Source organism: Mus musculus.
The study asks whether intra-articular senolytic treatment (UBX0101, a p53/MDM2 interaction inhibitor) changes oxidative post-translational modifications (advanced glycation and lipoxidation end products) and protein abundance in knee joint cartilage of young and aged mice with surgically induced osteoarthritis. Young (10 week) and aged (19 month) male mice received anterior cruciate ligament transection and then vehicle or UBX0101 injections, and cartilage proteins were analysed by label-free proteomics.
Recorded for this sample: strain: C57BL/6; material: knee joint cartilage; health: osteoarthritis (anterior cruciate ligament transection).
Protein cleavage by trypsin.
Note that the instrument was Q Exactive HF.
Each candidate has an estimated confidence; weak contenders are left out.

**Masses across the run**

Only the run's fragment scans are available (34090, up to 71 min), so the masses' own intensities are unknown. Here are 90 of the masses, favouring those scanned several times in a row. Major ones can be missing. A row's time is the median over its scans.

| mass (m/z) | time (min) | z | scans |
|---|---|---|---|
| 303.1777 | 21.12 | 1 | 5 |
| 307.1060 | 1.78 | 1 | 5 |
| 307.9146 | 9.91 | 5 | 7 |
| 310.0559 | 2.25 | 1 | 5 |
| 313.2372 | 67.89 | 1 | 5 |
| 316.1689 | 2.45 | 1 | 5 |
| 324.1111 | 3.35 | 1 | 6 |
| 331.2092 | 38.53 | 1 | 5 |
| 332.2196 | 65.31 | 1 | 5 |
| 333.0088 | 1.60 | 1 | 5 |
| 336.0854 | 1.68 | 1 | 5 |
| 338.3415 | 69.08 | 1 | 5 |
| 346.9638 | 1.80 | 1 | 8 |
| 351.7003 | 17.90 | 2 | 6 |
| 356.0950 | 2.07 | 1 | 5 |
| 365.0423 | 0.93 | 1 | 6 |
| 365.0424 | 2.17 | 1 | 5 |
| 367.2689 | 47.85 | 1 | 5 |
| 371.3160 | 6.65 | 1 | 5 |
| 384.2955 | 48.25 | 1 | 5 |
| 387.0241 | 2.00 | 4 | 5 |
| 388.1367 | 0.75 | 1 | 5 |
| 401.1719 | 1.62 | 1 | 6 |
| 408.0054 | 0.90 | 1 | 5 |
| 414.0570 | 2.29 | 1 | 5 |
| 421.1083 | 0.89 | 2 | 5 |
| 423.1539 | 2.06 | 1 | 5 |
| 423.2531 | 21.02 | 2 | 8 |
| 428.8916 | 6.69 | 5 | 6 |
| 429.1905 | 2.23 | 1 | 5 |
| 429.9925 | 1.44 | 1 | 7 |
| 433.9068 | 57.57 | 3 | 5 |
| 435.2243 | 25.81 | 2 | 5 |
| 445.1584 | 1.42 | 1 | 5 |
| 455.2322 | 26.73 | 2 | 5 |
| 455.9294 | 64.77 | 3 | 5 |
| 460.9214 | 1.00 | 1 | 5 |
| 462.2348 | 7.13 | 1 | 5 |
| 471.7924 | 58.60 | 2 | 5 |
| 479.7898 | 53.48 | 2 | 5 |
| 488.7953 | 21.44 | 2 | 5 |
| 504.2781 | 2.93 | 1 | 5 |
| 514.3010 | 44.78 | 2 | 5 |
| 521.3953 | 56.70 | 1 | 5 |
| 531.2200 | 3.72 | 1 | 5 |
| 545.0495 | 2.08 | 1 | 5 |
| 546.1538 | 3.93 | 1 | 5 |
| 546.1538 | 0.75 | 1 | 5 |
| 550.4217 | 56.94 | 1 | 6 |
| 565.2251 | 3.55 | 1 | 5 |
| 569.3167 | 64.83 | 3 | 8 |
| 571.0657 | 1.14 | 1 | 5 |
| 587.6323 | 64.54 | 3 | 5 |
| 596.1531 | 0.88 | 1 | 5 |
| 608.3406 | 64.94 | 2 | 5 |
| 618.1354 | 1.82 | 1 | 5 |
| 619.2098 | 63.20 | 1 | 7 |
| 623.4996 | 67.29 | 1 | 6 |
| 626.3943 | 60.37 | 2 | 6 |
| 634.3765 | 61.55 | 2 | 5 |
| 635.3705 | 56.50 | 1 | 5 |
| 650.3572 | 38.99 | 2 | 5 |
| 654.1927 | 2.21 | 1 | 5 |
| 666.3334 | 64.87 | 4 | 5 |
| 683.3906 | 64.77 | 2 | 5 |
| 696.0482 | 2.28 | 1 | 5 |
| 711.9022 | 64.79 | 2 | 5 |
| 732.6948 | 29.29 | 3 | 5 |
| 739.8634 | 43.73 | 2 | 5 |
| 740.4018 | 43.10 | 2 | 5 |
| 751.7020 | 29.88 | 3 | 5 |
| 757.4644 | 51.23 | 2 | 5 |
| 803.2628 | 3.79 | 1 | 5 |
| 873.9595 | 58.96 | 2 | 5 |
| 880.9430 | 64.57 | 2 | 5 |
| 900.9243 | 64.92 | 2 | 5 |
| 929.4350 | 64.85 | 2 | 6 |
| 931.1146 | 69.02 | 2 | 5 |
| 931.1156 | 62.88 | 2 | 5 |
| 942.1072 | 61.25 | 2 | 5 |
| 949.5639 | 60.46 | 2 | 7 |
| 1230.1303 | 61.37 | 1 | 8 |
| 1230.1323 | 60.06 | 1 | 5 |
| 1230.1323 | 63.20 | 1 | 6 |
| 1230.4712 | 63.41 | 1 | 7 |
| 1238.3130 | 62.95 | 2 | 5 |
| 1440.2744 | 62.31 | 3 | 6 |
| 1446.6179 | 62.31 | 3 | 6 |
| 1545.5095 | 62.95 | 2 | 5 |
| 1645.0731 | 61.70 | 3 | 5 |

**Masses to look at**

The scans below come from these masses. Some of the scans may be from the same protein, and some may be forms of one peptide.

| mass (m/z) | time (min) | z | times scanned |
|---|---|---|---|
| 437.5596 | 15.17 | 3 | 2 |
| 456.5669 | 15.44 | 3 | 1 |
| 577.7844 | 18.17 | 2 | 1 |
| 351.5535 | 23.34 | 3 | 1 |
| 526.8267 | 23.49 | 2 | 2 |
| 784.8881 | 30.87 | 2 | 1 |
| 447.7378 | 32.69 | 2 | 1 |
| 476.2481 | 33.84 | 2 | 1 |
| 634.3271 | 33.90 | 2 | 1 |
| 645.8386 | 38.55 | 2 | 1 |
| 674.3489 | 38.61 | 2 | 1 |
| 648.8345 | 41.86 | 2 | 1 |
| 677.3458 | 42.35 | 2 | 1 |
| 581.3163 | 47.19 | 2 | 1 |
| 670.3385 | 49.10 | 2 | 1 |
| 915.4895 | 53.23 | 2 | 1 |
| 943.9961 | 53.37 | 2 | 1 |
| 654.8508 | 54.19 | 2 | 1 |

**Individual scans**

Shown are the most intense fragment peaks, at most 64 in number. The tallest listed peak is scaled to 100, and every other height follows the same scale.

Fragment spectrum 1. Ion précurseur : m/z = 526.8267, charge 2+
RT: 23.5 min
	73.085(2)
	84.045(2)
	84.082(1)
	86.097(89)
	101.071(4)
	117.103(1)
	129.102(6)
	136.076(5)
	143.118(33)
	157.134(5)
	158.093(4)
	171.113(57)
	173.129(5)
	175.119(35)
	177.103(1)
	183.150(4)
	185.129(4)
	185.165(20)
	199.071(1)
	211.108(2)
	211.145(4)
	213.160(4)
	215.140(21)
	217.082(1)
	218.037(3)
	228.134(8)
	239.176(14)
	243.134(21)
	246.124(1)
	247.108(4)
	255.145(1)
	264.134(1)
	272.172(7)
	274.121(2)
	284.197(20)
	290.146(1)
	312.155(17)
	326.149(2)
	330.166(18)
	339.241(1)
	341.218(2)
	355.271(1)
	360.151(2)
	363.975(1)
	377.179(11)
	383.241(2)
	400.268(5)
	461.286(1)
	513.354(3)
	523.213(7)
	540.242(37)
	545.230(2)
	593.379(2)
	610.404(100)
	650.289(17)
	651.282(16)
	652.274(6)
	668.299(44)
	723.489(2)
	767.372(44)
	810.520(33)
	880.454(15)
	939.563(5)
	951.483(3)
Top hit: IESLPIKPR
Probability correct: 0.99
Peak assignments:
175.119: y1+
272.172: y2+
400.268: y3+
513.354: y4+
610.404: y5+
723.489: y6+
810.520: y7+
939.563: y8+
243.134: b2+
330.166: b3+
158.093: y1-NH3+
255.145: y2-NH3+
383.241: y3-NH3+
593.379: y5-NH3+
312.155: b3-H2O+
215.140: a2+
183.150: int(LP-CO)
199.071: int(ES-H2O)
211.145: int(LP)
217.082: int(ES)
339.241: int(PIK)
84.045: imm. E-H2O
84.082: imm. K-NH3
86.097: imm. L/I

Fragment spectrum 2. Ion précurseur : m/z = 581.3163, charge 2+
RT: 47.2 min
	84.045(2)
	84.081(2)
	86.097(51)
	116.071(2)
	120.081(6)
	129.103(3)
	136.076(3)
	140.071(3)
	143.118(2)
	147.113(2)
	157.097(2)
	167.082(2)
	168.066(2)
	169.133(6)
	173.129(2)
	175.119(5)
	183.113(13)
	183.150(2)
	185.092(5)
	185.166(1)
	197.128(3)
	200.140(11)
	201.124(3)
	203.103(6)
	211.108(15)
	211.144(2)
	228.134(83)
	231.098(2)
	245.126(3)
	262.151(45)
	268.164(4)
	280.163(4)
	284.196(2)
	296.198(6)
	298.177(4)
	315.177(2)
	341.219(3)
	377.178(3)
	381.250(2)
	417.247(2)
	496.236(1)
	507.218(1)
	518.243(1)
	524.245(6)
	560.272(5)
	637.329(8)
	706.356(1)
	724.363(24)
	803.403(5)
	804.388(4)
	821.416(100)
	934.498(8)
Top hit: LNLPSLFDSR
Probability correct: 0.99
Peak assignments:
175.119: y1+
262.151: y2+
377.178: y3+
524.245: y4+
637.329: y5+
724.363: y6+
821.416: y7+
934.498: y8+
228.134: b2+
341.219: b3+
245.126: y2-NH3+
507.218: y4-NH3+
706.356: y6-H2O+
803.403: y7-H2O+
804.388: y7-NH3+
211.108: b2-NH3+
200.140: a2+
157.097: int(PS-CO)
167.082: int(PS-H2O)
173.129: int(SL-CO)
183.113: int(SL-H2O)
183.150: int(LP-CO)
185.092: int(PS)
201.124: int(SL)
211.144: int(LP)
280.163: int(LPS-H2O)
298.177: int(LPS)
560.272: int(PSLFD)
86.097: imm. L/I
120.081: imm. F

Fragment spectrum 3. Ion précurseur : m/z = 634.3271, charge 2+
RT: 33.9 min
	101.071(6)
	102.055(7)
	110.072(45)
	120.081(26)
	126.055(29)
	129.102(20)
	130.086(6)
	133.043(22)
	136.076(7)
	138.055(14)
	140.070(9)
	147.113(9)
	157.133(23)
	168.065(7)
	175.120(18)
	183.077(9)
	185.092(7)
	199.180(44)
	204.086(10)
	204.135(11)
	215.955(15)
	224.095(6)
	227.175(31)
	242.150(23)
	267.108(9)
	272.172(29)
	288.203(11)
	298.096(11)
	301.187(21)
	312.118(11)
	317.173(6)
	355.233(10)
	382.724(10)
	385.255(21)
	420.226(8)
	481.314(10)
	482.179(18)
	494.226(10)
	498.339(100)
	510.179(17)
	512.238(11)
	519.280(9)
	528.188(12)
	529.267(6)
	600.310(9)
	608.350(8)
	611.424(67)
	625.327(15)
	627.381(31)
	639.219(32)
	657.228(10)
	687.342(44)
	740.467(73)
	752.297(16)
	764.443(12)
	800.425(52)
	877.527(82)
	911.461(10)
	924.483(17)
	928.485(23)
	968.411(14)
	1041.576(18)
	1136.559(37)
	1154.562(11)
Top hit: ETC(+57.02)HELPIRI
Probability correct: 0.99
Peak assignments:
288.203: y2+
498.339: y4+
611.424: y5+
740.467: y6+
877.527: y7+
519.280: y8++
528.188: b4+
657.228: b5+
1136.559: b9+
481.314: y4-NH3+
510.179: b4-H2O+
639.219: b5-H2O+
752.297: b6-H2O+
102.055: a1+
625.327: precursor-H2O++
267.108: int(HE)
298.096: int(C(+57.02)H)
110.072: imm. H
133.043: imm. C(cam)

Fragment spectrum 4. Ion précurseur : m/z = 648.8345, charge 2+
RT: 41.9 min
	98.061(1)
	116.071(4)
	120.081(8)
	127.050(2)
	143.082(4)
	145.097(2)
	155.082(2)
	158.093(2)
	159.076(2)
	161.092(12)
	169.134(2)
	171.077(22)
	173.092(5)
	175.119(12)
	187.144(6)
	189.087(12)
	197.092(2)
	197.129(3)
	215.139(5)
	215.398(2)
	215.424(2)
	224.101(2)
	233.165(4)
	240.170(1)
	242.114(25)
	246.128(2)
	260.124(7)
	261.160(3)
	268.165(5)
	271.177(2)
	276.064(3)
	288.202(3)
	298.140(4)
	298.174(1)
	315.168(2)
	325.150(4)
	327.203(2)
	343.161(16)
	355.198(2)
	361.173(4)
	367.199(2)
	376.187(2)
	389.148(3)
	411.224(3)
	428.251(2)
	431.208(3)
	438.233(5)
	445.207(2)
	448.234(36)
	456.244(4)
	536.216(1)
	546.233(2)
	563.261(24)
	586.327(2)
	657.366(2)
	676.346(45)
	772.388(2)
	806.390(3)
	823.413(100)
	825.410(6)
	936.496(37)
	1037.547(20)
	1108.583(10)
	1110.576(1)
Top hit: TSATLFIDC(+57.02)IR
Probability correct: 0.99
Peak assignments:
175.119: y1+
288.202: y2+
448.234: y3+
563.261: y4+
676.346: y5+
823.413: y6+
936.496: y7+
1037.547: y8+
1108.583: y9+
189.087: b2+
260.124: b3+
361.173: b4+
158.093: y1-NH3+
271.177: y2-NH3+
431.208: y3-NH3+
546.233: y4-NH3+
806.390: y6-NH3+
171.077: b2-H2O+
242.114: b3-H2O+
343.161: b4-H2O+
456.244: b5-H2O+
161.092: a2+
145.097: int(AT-CO)
155.082: int(AT-H2O)
159.076: int(SA)
173.092: int(AT)
187.144: int(TL-CO)
197.129: int(TL-H2O)
215.139: int(TL)
233.165: int(LF-CO)
261.160: int(LF)
276.064: int(DC(+57.02))
376.187: int(FID)
389.148: int(IDC(+57.02))
536.216: int(FIDC(+57.02))
120.081: imm. F

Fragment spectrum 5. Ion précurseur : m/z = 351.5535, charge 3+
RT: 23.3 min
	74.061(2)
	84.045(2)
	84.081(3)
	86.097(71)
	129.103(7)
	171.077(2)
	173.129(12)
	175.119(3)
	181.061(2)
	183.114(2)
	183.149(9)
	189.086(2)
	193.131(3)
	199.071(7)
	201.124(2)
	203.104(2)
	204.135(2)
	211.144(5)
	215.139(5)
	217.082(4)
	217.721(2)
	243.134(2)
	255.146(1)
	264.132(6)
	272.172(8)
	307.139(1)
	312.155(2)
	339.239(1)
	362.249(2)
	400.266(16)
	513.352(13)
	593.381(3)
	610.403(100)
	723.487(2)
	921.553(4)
The same neutral mass as scan 1, in a different charge state and at about the same time. Shared peaks include that scan's b2+, y1+, y2+, y3+, y4+, y5+ and y6+.
Top hit: IESLPIKPR
Probability correct: 0.99
Peak assignments:
175.119: y1+
272.172: y2+
400.266: y3+
513.352: y4+
610.403: y5+
723.487: y6+
362.249: y6++
243.134: b2+
255.146: y2-NH3+
593.381: y5-NH3+
921.553: y8-H2O+
312.155: b3-H2O+
215.139: a2+
173.129: int(SL-CO)
183.114: int(SL-H2O)
183.149: int(LP-CO)
189.086: int(ES-CO)
199.071: int(ES-H2O)
201.124: int(SL)
211.144: int(LP)
217.082: int(ES)
339.239: int(PIK)
84.045: imm. E-H2O
84.081: imm. K-NH3
86.097: imm. L/I

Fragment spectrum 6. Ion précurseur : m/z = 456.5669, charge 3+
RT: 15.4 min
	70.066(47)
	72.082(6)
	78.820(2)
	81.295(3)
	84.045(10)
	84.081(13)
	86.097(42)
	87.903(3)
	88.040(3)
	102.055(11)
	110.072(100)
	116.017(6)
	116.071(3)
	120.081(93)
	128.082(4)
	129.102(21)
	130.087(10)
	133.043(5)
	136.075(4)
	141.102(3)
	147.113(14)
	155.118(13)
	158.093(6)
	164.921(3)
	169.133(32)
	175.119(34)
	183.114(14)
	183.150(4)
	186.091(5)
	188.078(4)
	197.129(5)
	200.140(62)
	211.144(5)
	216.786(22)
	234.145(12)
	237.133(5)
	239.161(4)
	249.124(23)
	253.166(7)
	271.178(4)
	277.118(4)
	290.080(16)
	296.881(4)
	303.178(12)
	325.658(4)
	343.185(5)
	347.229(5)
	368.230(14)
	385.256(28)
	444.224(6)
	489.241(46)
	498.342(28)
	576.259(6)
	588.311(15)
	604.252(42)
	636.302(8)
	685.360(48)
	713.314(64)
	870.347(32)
Top hit: (+57.02)-RETC(+57.02)HELPIR
Probability correct: 0.45
Could also be: RE(+57.02)TC(+57.02)HELPIR (0.10); something unlisted (0.45)
The peaks do not settle the modification site.
Peak assignments (top candidate):
175.119: y1+
385.256: y3+
498.342: y4+
444.224: b3+
604.252: b4+
870.347: b6+
158.093: y1-NH3+
271.178: y2-NH3+
368.230: y3-NH3+
576.259: a4+
70.066: imm. P
84.045: imm. E-H2O
86.097: imm. L/I
102.055: imm. E
110.072: imm. H
133.043: imm. C(cam)

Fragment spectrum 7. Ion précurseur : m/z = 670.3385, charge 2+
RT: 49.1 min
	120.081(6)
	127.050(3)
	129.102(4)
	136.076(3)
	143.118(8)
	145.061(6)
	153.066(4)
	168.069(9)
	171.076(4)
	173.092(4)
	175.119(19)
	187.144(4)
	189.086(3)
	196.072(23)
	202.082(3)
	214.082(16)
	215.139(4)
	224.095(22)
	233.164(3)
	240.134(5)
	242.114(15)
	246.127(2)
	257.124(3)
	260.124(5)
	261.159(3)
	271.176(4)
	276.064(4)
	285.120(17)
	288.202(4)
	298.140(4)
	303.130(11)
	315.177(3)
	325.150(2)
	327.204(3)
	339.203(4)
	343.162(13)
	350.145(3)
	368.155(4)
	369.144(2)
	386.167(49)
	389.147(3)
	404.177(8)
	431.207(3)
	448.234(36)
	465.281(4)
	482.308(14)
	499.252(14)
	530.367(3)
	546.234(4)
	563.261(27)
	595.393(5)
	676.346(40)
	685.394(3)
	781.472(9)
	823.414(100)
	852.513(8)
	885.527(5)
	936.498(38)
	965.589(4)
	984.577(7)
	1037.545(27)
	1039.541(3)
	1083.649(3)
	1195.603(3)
Compared with scan 4, this peptide measures about 43.01 Da heavier. The peaks in common include scan 4's y1+, y2+, y3+, y4+, y5+, y6+, y7+ and y8+. Moved by the same mass: scan 4's b3+ to 303.130, b4+ to 404.177.
Top hit: (+43.01)-TSATLFIDC(+57.02)IR
Probability correct: 0.90
Peak assignments:
175.119: y1+
288.202: y2+
448.234: y3+
563.261: y4+
676.346: y5+
823.414: y6+
936.498: y7+
1037.545: y8+
145.061: b1+
303.130: b3+
404.177: b4+
271.176: y2-NH3+
431.207: y3-NH3+
546.234: y4-NH3+
214.082: b2-H2O+
285.120: b3-H2O+
386.167: b4-H2O+
499.252: b5-H2O+
173.092: int(AT)
187.144: int(TL-CO)
215.139: int(TL)
233.164: int(LF-CO)
242.114: int(SAT-H2O)
260.124: int(SAT)
261.159: int(LF)
276.064: int(DC(+57.02))
389.147: int(IDC(+57.02))
120.081: imm. F

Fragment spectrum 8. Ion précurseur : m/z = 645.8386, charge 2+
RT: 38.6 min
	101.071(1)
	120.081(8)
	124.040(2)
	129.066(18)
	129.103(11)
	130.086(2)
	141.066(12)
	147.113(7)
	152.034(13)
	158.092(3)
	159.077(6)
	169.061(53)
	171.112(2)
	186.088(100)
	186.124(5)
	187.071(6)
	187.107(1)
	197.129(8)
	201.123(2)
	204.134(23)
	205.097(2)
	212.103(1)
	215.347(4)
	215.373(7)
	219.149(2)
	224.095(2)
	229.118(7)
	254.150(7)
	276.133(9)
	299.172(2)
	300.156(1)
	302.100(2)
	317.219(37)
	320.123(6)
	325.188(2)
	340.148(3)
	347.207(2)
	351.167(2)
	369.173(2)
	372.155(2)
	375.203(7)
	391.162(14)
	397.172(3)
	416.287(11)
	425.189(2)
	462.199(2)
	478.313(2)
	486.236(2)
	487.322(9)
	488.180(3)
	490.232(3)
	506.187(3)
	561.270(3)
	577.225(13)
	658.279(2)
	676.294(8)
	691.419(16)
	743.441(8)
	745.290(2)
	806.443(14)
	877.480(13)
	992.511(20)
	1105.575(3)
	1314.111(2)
Top hit: GQIDADGFAVLGK
Probability correct: 0.99
Peak assignments:
147.113: y1+
204.134: y2+
317.219: y3+
416.287: y4+
487.322: y5+
691.419: y7+
806.443: y8+
877.480: y9+
992.511: y10+
186.088: b2+
299.172: b3+
129.103: y1-H2O+
130.086: y1-NH3+
186.124: y2-H2O+
187.107: y2-NH3+
169.061: b2-NH3+
397.172: b4-NH3+
158.092: a2+
159.077: int(DA-CO)
171.112: int(AV)
187.071: int(DA)
201.123: int(ID-CO)
205.097: int(GF)
229.118: int(ID)
276.133: int(GFA)
300.156: int(IDA)
302.100: int(DAD)
320.123: int(DGF)
375.203: int(GFAV)
391.162: int(ADGF)
101.071: imm. Q
120.081: imm. F

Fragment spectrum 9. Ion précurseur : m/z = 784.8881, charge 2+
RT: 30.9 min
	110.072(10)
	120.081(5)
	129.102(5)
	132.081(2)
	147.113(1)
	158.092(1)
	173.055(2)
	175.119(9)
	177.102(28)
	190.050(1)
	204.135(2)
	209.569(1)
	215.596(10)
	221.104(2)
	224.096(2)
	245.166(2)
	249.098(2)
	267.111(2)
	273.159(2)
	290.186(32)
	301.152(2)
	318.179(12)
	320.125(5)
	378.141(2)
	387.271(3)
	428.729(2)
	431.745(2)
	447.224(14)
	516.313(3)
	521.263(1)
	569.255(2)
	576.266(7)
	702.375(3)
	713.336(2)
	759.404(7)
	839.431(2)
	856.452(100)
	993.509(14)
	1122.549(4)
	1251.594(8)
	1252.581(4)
Top hit: (+57.02)-FLEEHPGGEEVLR
Probability correct: 0.70
Could also be: something unlisted (0.30)
Peak assignments:
175.119: y1+
387.271: y3+
516.313: y4+
702.375: y6+
759.404: y7+
856.452: y8+
428.729: y8++
993.509: y9+
1122.549: y10+
1251.594: y11+
318.179: b2+
447.224: b3+
576.266: b4+
158.092: y1-NH3+
839.431: y8-NH3+
177.102: a1+
290.186: a2+
249.098: int(EH-H2O)
267.111: int(EH)
569.255: int(PGGEEV)
110.072: imm. H
120.081: imm. F

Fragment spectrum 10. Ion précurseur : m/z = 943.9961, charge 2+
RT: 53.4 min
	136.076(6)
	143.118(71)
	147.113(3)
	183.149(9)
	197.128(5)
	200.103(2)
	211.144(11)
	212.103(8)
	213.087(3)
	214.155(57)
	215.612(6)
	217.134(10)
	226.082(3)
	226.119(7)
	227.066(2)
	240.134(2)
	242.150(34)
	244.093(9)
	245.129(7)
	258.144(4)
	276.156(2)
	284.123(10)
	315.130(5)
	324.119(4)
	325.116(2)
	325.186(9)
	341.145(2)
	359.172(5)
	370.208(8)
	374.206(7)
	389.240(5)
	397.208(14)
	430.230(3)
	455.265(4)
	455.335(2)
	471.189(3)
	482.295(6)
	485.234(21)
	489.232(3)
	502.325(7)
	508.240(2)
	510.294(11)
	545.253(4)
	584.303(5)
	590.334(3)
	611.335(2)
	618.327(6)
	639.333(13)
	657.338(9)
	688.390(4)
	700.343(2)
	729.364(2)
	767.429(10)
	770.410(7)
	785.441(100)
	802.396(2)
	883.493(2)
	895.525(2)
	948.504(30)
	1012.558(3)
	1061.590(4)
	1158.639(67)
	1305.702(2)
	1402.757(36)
Top hit: (+57.02)-LAQDPFPLYPGELLEK
Probability correct: 0.75
Could also be: something unlisted (0.25)
Peak assignments:
147.113: y1+
276.156: y2+
389.240: y3+
502.325: y4+
688.390: y6+
785.441: y7+
948.504: y8+
1061.590: y9+
1158.639: y10+
1305.702: y11+
1402.757: y12+
242.150: b2+
370.208: b3+
485.234: b4+
729.364: b6+
258.144: y2-H2O+
767.429: y7-H2O+
143.118: a1+
214.155: a2+
183.149: int(PL-CO)
200.103: int(AQ)
211.144: int(PL)
213.087: int(DP)
217.134: int(PF-CO)
244.093: int(QD)
245.129: int(PF)
284.123: int(PGE)
315.130: int(AQD)
341.145: int(QDP)
374.206: int(PLY)
397.208: int(PGEL)
455.265: int(PFPL)
510.294: int(PGELL)
618.327: int(PFPLY)
639.333: int(PGELLE)
136.076: imm. Y

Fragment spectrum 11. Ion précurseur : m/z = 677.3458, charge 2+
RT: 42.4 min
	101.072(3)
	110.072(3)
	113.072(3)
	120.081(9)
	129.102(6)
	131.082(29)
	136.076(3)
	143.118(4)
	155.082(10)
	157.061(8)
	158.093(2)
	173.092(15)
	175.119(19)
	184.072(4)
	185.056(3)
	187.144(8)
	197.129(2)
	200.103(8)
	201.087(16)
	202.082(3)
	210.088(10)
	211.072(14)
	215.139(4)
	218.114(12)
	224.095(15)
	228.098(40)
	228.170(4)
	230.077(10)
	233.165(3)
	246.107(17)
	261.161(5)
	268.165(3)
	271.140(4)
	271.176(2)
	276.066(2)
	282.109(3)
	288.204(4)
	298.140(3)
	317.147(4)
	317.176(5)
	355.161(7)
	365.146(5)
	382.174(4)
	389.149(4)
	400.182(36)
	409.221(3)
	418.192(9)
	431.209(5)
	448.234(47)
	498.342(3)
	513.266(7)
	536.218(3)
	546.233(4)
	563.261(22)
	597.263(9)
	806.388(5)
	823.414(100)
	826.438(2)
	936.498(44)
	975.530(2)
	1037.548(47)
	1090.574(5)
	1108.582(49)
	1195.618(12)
Against scan 4, the neutral mass is about 57.02 Da heavier. Shared peaks include scan 4's y1+, y2+, y3+, y4+, y6+, y7+, y8+ and y9+. Moved by the same mass: scan 4's b2+ to 246.107, b3+ to 317.147, b4+ to 418.192.
Top hit: (+57.02)-TSATLFIDC(+57.02)IR
Probability correct: 0.90
Peak assignments:
175.119: y1+
288.204: y2+
448.234: y3+
563.261: y4+
823.414: y6+
936.498: y7+
1037.548: y8+
1108.582: y9+
1195.618: y10+
246.107: b2+
317.147: b3+
418.192: b4+
158.093: y1-NH3+
271.176: y2-NH3+
431.209: y3-NH3+
546.233: y4-NH3+
806.388: y6-NH3+
1090.574: y9-H2O+
228.098: b2-H2O+
400.182: b4-H2O+
513.266: b5-H2O+
131.082: a1+
218.114: a2+
155.082: int(AT-H2O)
173.092: int(AT)
187.144: int(TL-CO)
197.129: int(TL-H2O)
215.139: int(TL)
233.165: int(LF-CO)
261.161: int(LF)
276.066: int(DC(+57.02))
389.149: int(IDC(+57.02))
536.218: int(FIDC(+57.02))
120.081: imm. F

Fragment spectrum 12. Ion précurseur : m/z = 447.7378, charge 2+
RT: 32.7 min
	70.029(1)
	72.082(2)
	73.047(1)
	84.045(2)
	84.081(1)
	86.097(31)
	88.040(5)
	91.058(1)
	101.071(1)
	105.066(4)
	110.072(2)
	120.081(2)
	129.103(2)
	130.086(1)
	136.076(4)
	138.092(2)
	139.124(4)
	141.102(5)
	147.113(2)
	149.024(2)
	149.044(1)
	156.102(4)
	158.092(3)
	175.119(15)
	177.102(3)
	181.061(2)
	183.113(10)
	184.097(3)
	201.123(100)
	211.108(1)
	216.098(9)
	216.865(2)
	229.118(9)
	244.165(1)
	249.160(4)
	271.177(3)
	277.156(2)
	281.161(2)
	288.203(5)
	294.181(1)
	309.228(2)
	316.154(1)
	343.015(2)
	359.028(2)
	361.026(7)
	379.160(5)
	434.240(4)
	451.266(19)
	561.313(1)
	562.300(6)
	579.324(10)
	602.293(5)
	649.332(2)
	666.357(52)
Top hit: DLSQYIR
Probability correct: 0.98
Peak assignments:
175.119: y1+
288.203: y2+
451.266: y3+
579.324: y4+
666.357: y5+
229.118: b2+
316.154: b3+
158.092: y1-NH3+
271.177: y2-NH3+
434.240: y3-NH3+
561.313: y4-H2O+
562.300: y4-NH3+
649.332: y5-NH3+
211.108: b2-H2O+
88.040: a1+
201.123: a2+
216.098: int(SQ)
249.160: int(YI-CO)
277.156: int(YI)
379.160: int(SQY)
84.045: imm. Q-NH3
86.097: imm. L/I
101.071: imm. Q
136.076: imm. Y

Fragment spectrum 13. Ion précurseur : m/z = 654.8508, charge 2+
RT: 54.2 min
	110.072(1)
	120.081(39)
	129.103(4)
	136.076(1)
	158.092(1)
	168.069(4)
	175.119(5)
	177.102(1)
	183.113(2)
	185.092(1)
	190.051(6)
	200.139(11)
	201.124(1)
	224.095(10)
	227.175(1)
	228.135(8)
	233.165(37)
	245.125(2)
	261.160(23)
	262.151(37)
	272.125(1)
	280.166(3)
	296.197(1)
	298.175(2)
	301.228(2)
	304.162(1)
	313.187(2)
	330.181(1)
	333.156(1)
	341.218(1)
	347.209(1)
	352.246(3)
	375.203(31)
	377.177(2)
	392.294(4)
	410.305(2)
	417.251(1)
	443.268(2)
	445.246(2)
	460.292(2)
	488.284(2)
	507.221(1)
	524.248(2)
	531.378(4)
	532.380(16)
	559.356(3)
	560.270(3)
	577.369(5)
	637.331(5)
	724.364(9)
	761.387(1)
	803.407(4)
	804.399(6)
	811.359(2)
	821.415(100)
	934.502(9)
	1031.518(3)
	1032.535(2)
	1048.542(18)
Against scan 2, the neutral mass is about 147.07 Da heavier. Recurring here: scan 2's y1+, y2+, y3+, y4+, y5+, y6+, y7+ and y8+. Shifted by that mass: scan 2's b2+ to 375.203 (b3+ here), b3+ to 488.284 (b4+ here).
Top hit: FLNLPSLFDSR
Probability correct: 0.99
Peak assignments:
175.119: y1+
262.151: y2+
377.177: y3+
524.248: y4+
637.331: y5+
724.364: y6+
821.415: y7+
934.502: y8+
1048.542: y9+
261.160: b2+
375.203: b3+
488.284: b4+
158.092: y1-NH3+
245.125: y2-NH3+
507.221: y4-NH3+
803.407: y7-H2O+
1031.518: y9-NH3+
233.165: a2+
347.209: a3+
460.292: a4+
183.113: int(SL-H2O)
185.092: int(PS)
200.139: int(LN-CO)
201.124: int(SL)
228.135: int(LN)
280.166: int(LPS-H2O)
298.175: int(LPS)
341.218: int(LNL)
445.246: int(PSLF)
560.270: int(PSLFD)
120.081: imm. F

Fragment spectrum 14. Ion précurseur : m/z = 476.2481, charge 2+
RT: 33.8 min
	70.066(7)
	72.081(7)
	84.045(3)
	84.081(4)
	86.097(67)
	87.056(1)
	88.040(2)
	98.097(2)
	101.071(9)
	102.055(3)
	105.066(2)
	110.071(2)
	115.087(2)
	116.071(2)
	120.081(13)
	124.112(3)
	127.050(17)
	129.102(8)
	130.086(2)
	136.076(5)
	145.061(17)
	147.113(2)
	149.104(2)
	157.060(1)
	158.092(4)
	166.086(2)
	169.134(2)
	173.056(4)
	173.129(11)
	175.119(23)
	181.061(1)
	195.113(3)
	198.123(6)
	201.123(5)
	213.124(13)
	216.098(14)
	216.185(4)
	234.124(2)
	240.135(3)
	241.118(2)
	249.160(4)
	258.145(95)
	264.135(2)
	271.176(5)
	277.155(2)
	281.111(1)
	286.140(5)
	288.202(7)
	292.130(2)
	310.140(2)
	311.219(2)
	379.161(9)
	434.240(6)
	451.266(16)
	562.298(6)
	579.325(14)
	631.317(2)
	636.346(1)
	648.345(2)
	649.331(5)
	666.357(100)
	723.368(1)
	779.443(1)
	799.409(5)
Compared with scan 12, this peptide measures about 57.02 Da heavier. Recurring here: scan 12's y1+, y2+, y3+, y4+ and y5+. Shifted by that mass: scan 12's b2+ to 286.140.
Top hit: (+57.02)-DLSQYIR
Probability correct: 0.85
Could also be: something unlisted (0.15)
Peak assignments:
175.119: y1+
288.202: y2+
451.266: y3+
579.325: y4+
666.357: y5+
779.443: y6+
173.056: b1+
286.140: b2+
158.092: y1-NH3+
271.176: y2-NH3+
434.240: y3-NH3+
562.298: y4-NH3+
648.345: y5-H2O+
649.331: y5-NH3+
145.061: a1+
258.145: a2+
173.129: int(LS-CO)
201.123: int(LS)
216.098: int(SQ)
249.160: int(YI-CO)
264.135: int(QY-CO)
277.155: int(YI)
292.130: int(QY)
379.161: int(SQY)
84.045: imm. Q-NH3
86.097: imm. L/I
88.040: imm. D
101.071: imm. Q
136.076: imm. Y

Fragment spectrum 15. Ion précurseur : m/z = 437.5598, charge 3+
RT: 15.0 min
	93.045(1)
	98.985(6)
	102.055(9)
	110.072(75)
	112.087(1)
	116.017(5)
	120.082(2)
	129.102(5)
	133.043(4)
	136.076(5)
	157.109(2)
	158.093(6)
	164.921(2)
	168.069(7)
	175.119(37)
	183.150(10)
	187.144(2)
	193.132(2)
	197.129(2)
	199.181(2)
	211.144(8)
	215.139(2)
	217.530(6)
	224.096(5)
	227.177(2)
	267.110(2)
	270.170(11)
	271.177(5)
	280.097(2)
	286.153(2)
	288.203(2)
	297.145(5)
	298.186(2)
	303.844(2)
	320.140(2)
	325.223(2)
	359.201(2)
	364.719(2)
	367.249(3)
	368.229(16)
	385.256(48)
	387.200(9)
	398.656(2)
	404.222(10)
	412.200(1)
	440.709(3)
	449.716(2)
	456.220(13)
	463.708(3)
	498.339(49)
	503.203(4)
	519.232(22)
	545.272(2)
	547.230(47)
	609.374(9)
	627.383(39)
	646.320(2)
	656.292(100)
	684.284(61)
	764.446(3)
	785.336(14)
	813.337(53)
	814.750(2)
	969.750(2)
Top hit: RETC(+57.02)HELPIR
Probability correct: 0.99
Peak assignments:
175.119: y1+
288.203: y2+
385.256: y3+
193.132: y3++
498.339: y4+
627.383: y5+
764.446: y6+
286.153: b2+
387.200: b3+
547.230: b4+
684.284: b5+
813.337: b6+
463.708: b7++
157.109: y1-H2O+
158.093: y1-NH3+
271.177: y2-NH3+
367.249: y3-H2O+
368.229: y3-NH3+
609.374: y5-H2O+
398.656: b6-NH3++
359.201: a3+
519.232: a4+
656.292: a5+
785.336: a6+
183.150: int(LP-CO)
211.144: int(LP)
267.110: int(HE)
102.055: imm. E
110.072: imm. H
112.087: imm. R-NH3
133.043: imm. C(cam)

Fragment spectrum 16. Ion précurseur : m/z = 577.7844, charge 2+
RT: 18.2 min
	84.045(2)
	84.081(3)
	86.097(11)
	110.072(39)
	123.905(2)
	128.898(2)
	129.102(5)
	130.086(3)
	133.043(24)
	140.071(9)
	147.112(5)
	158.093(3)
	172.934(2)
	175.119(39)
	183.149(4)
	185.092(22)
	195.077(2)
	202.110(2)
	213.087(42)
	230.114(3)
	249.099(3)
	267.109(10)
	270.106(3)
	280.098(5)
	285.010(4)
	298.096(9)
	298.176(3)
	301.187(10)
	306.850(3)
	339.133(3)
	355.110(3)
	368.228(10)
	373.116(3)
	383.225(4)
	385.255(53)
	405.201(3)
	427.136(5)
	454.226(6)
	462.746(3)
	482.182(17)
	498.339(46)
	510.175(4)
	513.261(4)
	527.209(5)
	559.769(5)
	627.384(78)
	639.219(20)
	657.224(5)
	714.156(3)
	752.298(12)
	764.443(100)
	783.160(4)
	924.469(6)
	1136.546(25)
Relative to scan 3, this peptide measures about 113.09 Da lighter. Shared peaks include scan 3's b5+. Shifted by that mass: scan 3's y2+ to 175.119 (y1+ here), y4+ to 385.255 (y3+ here), y5+ to 498.339 (y4+ here), y6+ to 627.384 (y5+ here), y7+ to 764.443 (y6+ here).
Top hit: ETC(+57.02)HELPIR
Probability correct: 0.99
Peak assignments:
175.119: y1+
385.255: y3+
498.339: y4+
627.384: y5+
764.443: y6+
924.469: y7+
462.746: y7++
513.261: y8++
657.224: b5+
158.093: y1-NH3+
368.228: y3-NH3+
454.226: y7-NH3++
213.087: b2-H2O+
373.116: b3-H2O+
510.175: b4-H2O+
639.219: b5-H2O+
752.298: b6-H2O+
249.099: int(HE-H2O)
267.109: int(HE)
298.096: int(C(+57.02)H)
427.136: int(C(+57.02)HE)
84.045: imm. E-H2O
86.097: imm. L/I
110.072: imm. H
133.043: imm. C(cam)

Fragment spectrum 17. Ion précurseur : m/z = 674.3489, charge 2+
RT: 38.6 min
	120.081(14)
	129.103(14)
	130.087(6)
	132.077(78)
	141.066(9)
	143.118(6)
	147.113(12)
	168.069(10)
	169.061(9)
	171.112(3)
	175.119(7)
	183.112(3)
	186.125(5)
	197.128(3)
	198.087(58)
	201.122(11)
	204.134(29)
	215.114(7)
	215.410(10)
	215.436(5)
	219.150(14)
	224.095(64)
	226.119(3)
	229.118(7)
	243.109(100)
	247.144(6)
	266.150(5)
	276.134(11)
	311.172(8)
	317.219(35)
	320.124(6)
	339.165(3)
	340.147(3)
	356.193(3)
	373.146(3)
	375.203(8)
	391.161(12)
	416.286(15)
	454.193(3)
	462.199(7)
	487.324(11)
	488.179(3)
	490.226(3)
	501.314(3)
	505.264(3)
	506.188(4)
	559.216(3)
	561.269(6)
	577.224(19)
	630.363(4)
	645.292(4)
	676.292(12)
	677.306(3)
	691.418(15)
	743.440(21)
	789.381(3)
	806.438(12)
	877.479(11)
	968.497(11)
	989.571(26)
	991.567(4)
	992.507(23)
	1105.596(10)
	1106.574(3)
Against scan 8, this peptide measures about 57.02 Da heavier. Recurring here: that scan's y2+, y3+, y4+, y5+, y7+, y8+, y9+ and y10+. Shifted by that mass: that scan's b2+ to 243.109, b3+ to 356.193.
Top hit: (+57.02)-GQIDADGFAVLGK
Probability correct: 0.70
Could also be: something unlisted (0.30)
Peak assignments:
147.113: y1+
204.134: y2+
317.219: y3+
416.286: y4+
487.324: y5+
691.418: y7+
806.438: y8+
877.479: y9+
992.507: y10+
1105.596: y11+
243.109: b2+
356.193: b3+
129.103: y1-H2O+
130.087: y1-NH3+
186.125: y2-H2O+
339.165: b3-NH3+
454.193: b4-NH3+
215.114: a2+
276.134: int(GFA)
320.124: int(DGF)
375.203: int(GFAV)
391.161: int(ADGF)
120.081: imm. F

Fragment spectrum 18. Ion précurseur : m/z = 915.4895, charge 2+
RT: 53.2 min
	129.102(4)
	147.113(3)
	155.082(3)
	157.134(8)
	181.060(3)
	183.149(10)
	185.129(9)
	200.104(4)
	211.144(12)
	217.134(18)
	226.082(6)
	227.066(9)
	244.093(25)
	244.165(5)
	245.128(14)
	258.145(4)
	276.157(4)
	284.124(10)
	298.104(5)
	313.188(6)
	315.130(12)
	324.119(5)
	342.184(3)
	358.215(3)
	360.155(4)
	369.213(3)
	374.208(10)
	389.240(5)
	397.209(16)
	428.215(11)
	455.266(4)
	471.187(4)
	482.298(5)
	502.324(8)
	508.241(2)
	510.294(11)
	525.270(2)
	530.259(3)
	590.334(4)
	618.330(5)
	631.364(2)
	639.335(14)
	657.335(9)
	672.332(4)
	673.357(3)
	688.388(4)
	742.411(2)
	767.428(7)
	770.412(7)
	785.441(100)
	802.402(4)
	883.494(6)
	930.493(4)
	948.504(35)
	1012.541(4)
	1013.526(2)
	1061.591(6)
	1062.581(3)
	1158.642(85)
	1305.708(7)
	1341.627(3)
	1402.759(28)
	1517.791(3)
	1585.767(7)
Top hit: LAQDPFPLYPGELLEK
Probability correct: 0.99
Peak assignments:
147.113: y1+
276.157: y2+
389.240: y3+
502.324: y4+
631.364: y5+
688.388: y6+
785.441: y7+
948.504: y8+
1061.591: y9+
1158.642: y10+
1305.708: y11+
1402.759: y12+
1517.791: y13+
185.129: b2+
313.188: b3+
428.215: b4+
525.270: b5+
672.332: b6+
129.102: y1-H2O+
258.145: y2-H2O+
767.428: y7-H2O+
930.493: y8-H2O+
508.241: b5-NH3+
157.134: a2+
155.082: int(PG)
183.149: int(PL-CO)
200.104: int(AQ)
211.144: int(PL)
217.134: int(PF-CO)
244.093: int(QD)
245.128: int(PF)
284.124: int(PGE)
315.130: int(AQD)
342.184: int(PFP)
358.215: int(FPL)
360.155: int(DPF)
374.208: int(PLY)
397.209: int(PGEL)
455.266: int(PFPL)
510.294: int(PGELL)
618.330: int(PFPLY)
639.335: int(PGELLE)

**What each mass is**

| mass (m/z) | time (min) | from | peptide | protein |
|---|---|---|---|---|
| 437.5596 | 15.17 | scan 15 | RETC(+57.02)HELPIR | Col9a1 |
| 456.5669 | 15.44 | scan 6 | (+57.02)-RETC(+57.02)HELPIR (only a guess) | Col9a1, if the peptide is right |
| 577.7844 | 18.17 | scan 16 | ETC(+57.02)HELPIR | Col9a1 |
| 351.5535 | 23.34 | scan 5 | IESLPIKPR | Col9a1 |
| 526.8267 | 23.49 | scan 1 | IESLPIKPR | Col9a1 |
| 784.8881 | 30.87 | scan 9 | (+57.02)-FLEEHPGGEEVLR (uncertain) | Cyb5a, if the peptide is right |
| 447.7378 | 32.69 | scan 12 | DLSQYIR | Lyz2 (or a close relative) |
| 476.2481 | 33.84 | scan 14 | (+57.02)-DLSQYIR | Lyz2 (or a close relative) |
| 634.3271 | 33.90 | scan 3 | ETC(+57.02)HELPIRI | Col9a1 |
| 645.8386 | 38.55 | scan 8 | GQIDADGFAVLGK | Col9a1 |
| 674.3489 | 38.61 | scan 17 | (+57.02)-GQIDADGFAVLGK (uncertain) | Col9a1, if the peptide is right |
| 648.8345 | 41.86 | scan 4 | TSATLFIDC(+57.02)IR | Col9a1 |
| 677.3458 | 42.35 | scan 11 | (+57.02)-TSATLFIDC(+57.02)IR | Col9a1 |
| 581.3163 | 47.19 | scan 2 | LNLPSLFDSR | Col9a1 |
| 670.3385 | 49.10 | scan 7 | (+43.01)-TSATLFIDC(+57.02)IR | Col9a1 |
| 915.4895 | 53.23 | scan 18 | LAQDPFPLYPGELLEK | Mvp |
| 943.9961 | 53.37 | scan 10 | (+57.02)-LAQDPFPLYPGELLEK (uncertain) | Mvp, if the peptide is right |
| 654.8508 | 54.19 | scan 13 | FLNLPSLFDSR | Col9a1 |

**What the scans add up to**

- Scans 1, 2, 3, 4, 5, 7, 8, 11, 13, 15 and 16: 8 peptides of Collagen alpha-1(IX) chain (Col9a1, Q05722). These scans cover residues 169-179, 190-222 and 249-259 of its 921 residues. Scans 6 and 17 may belong here too.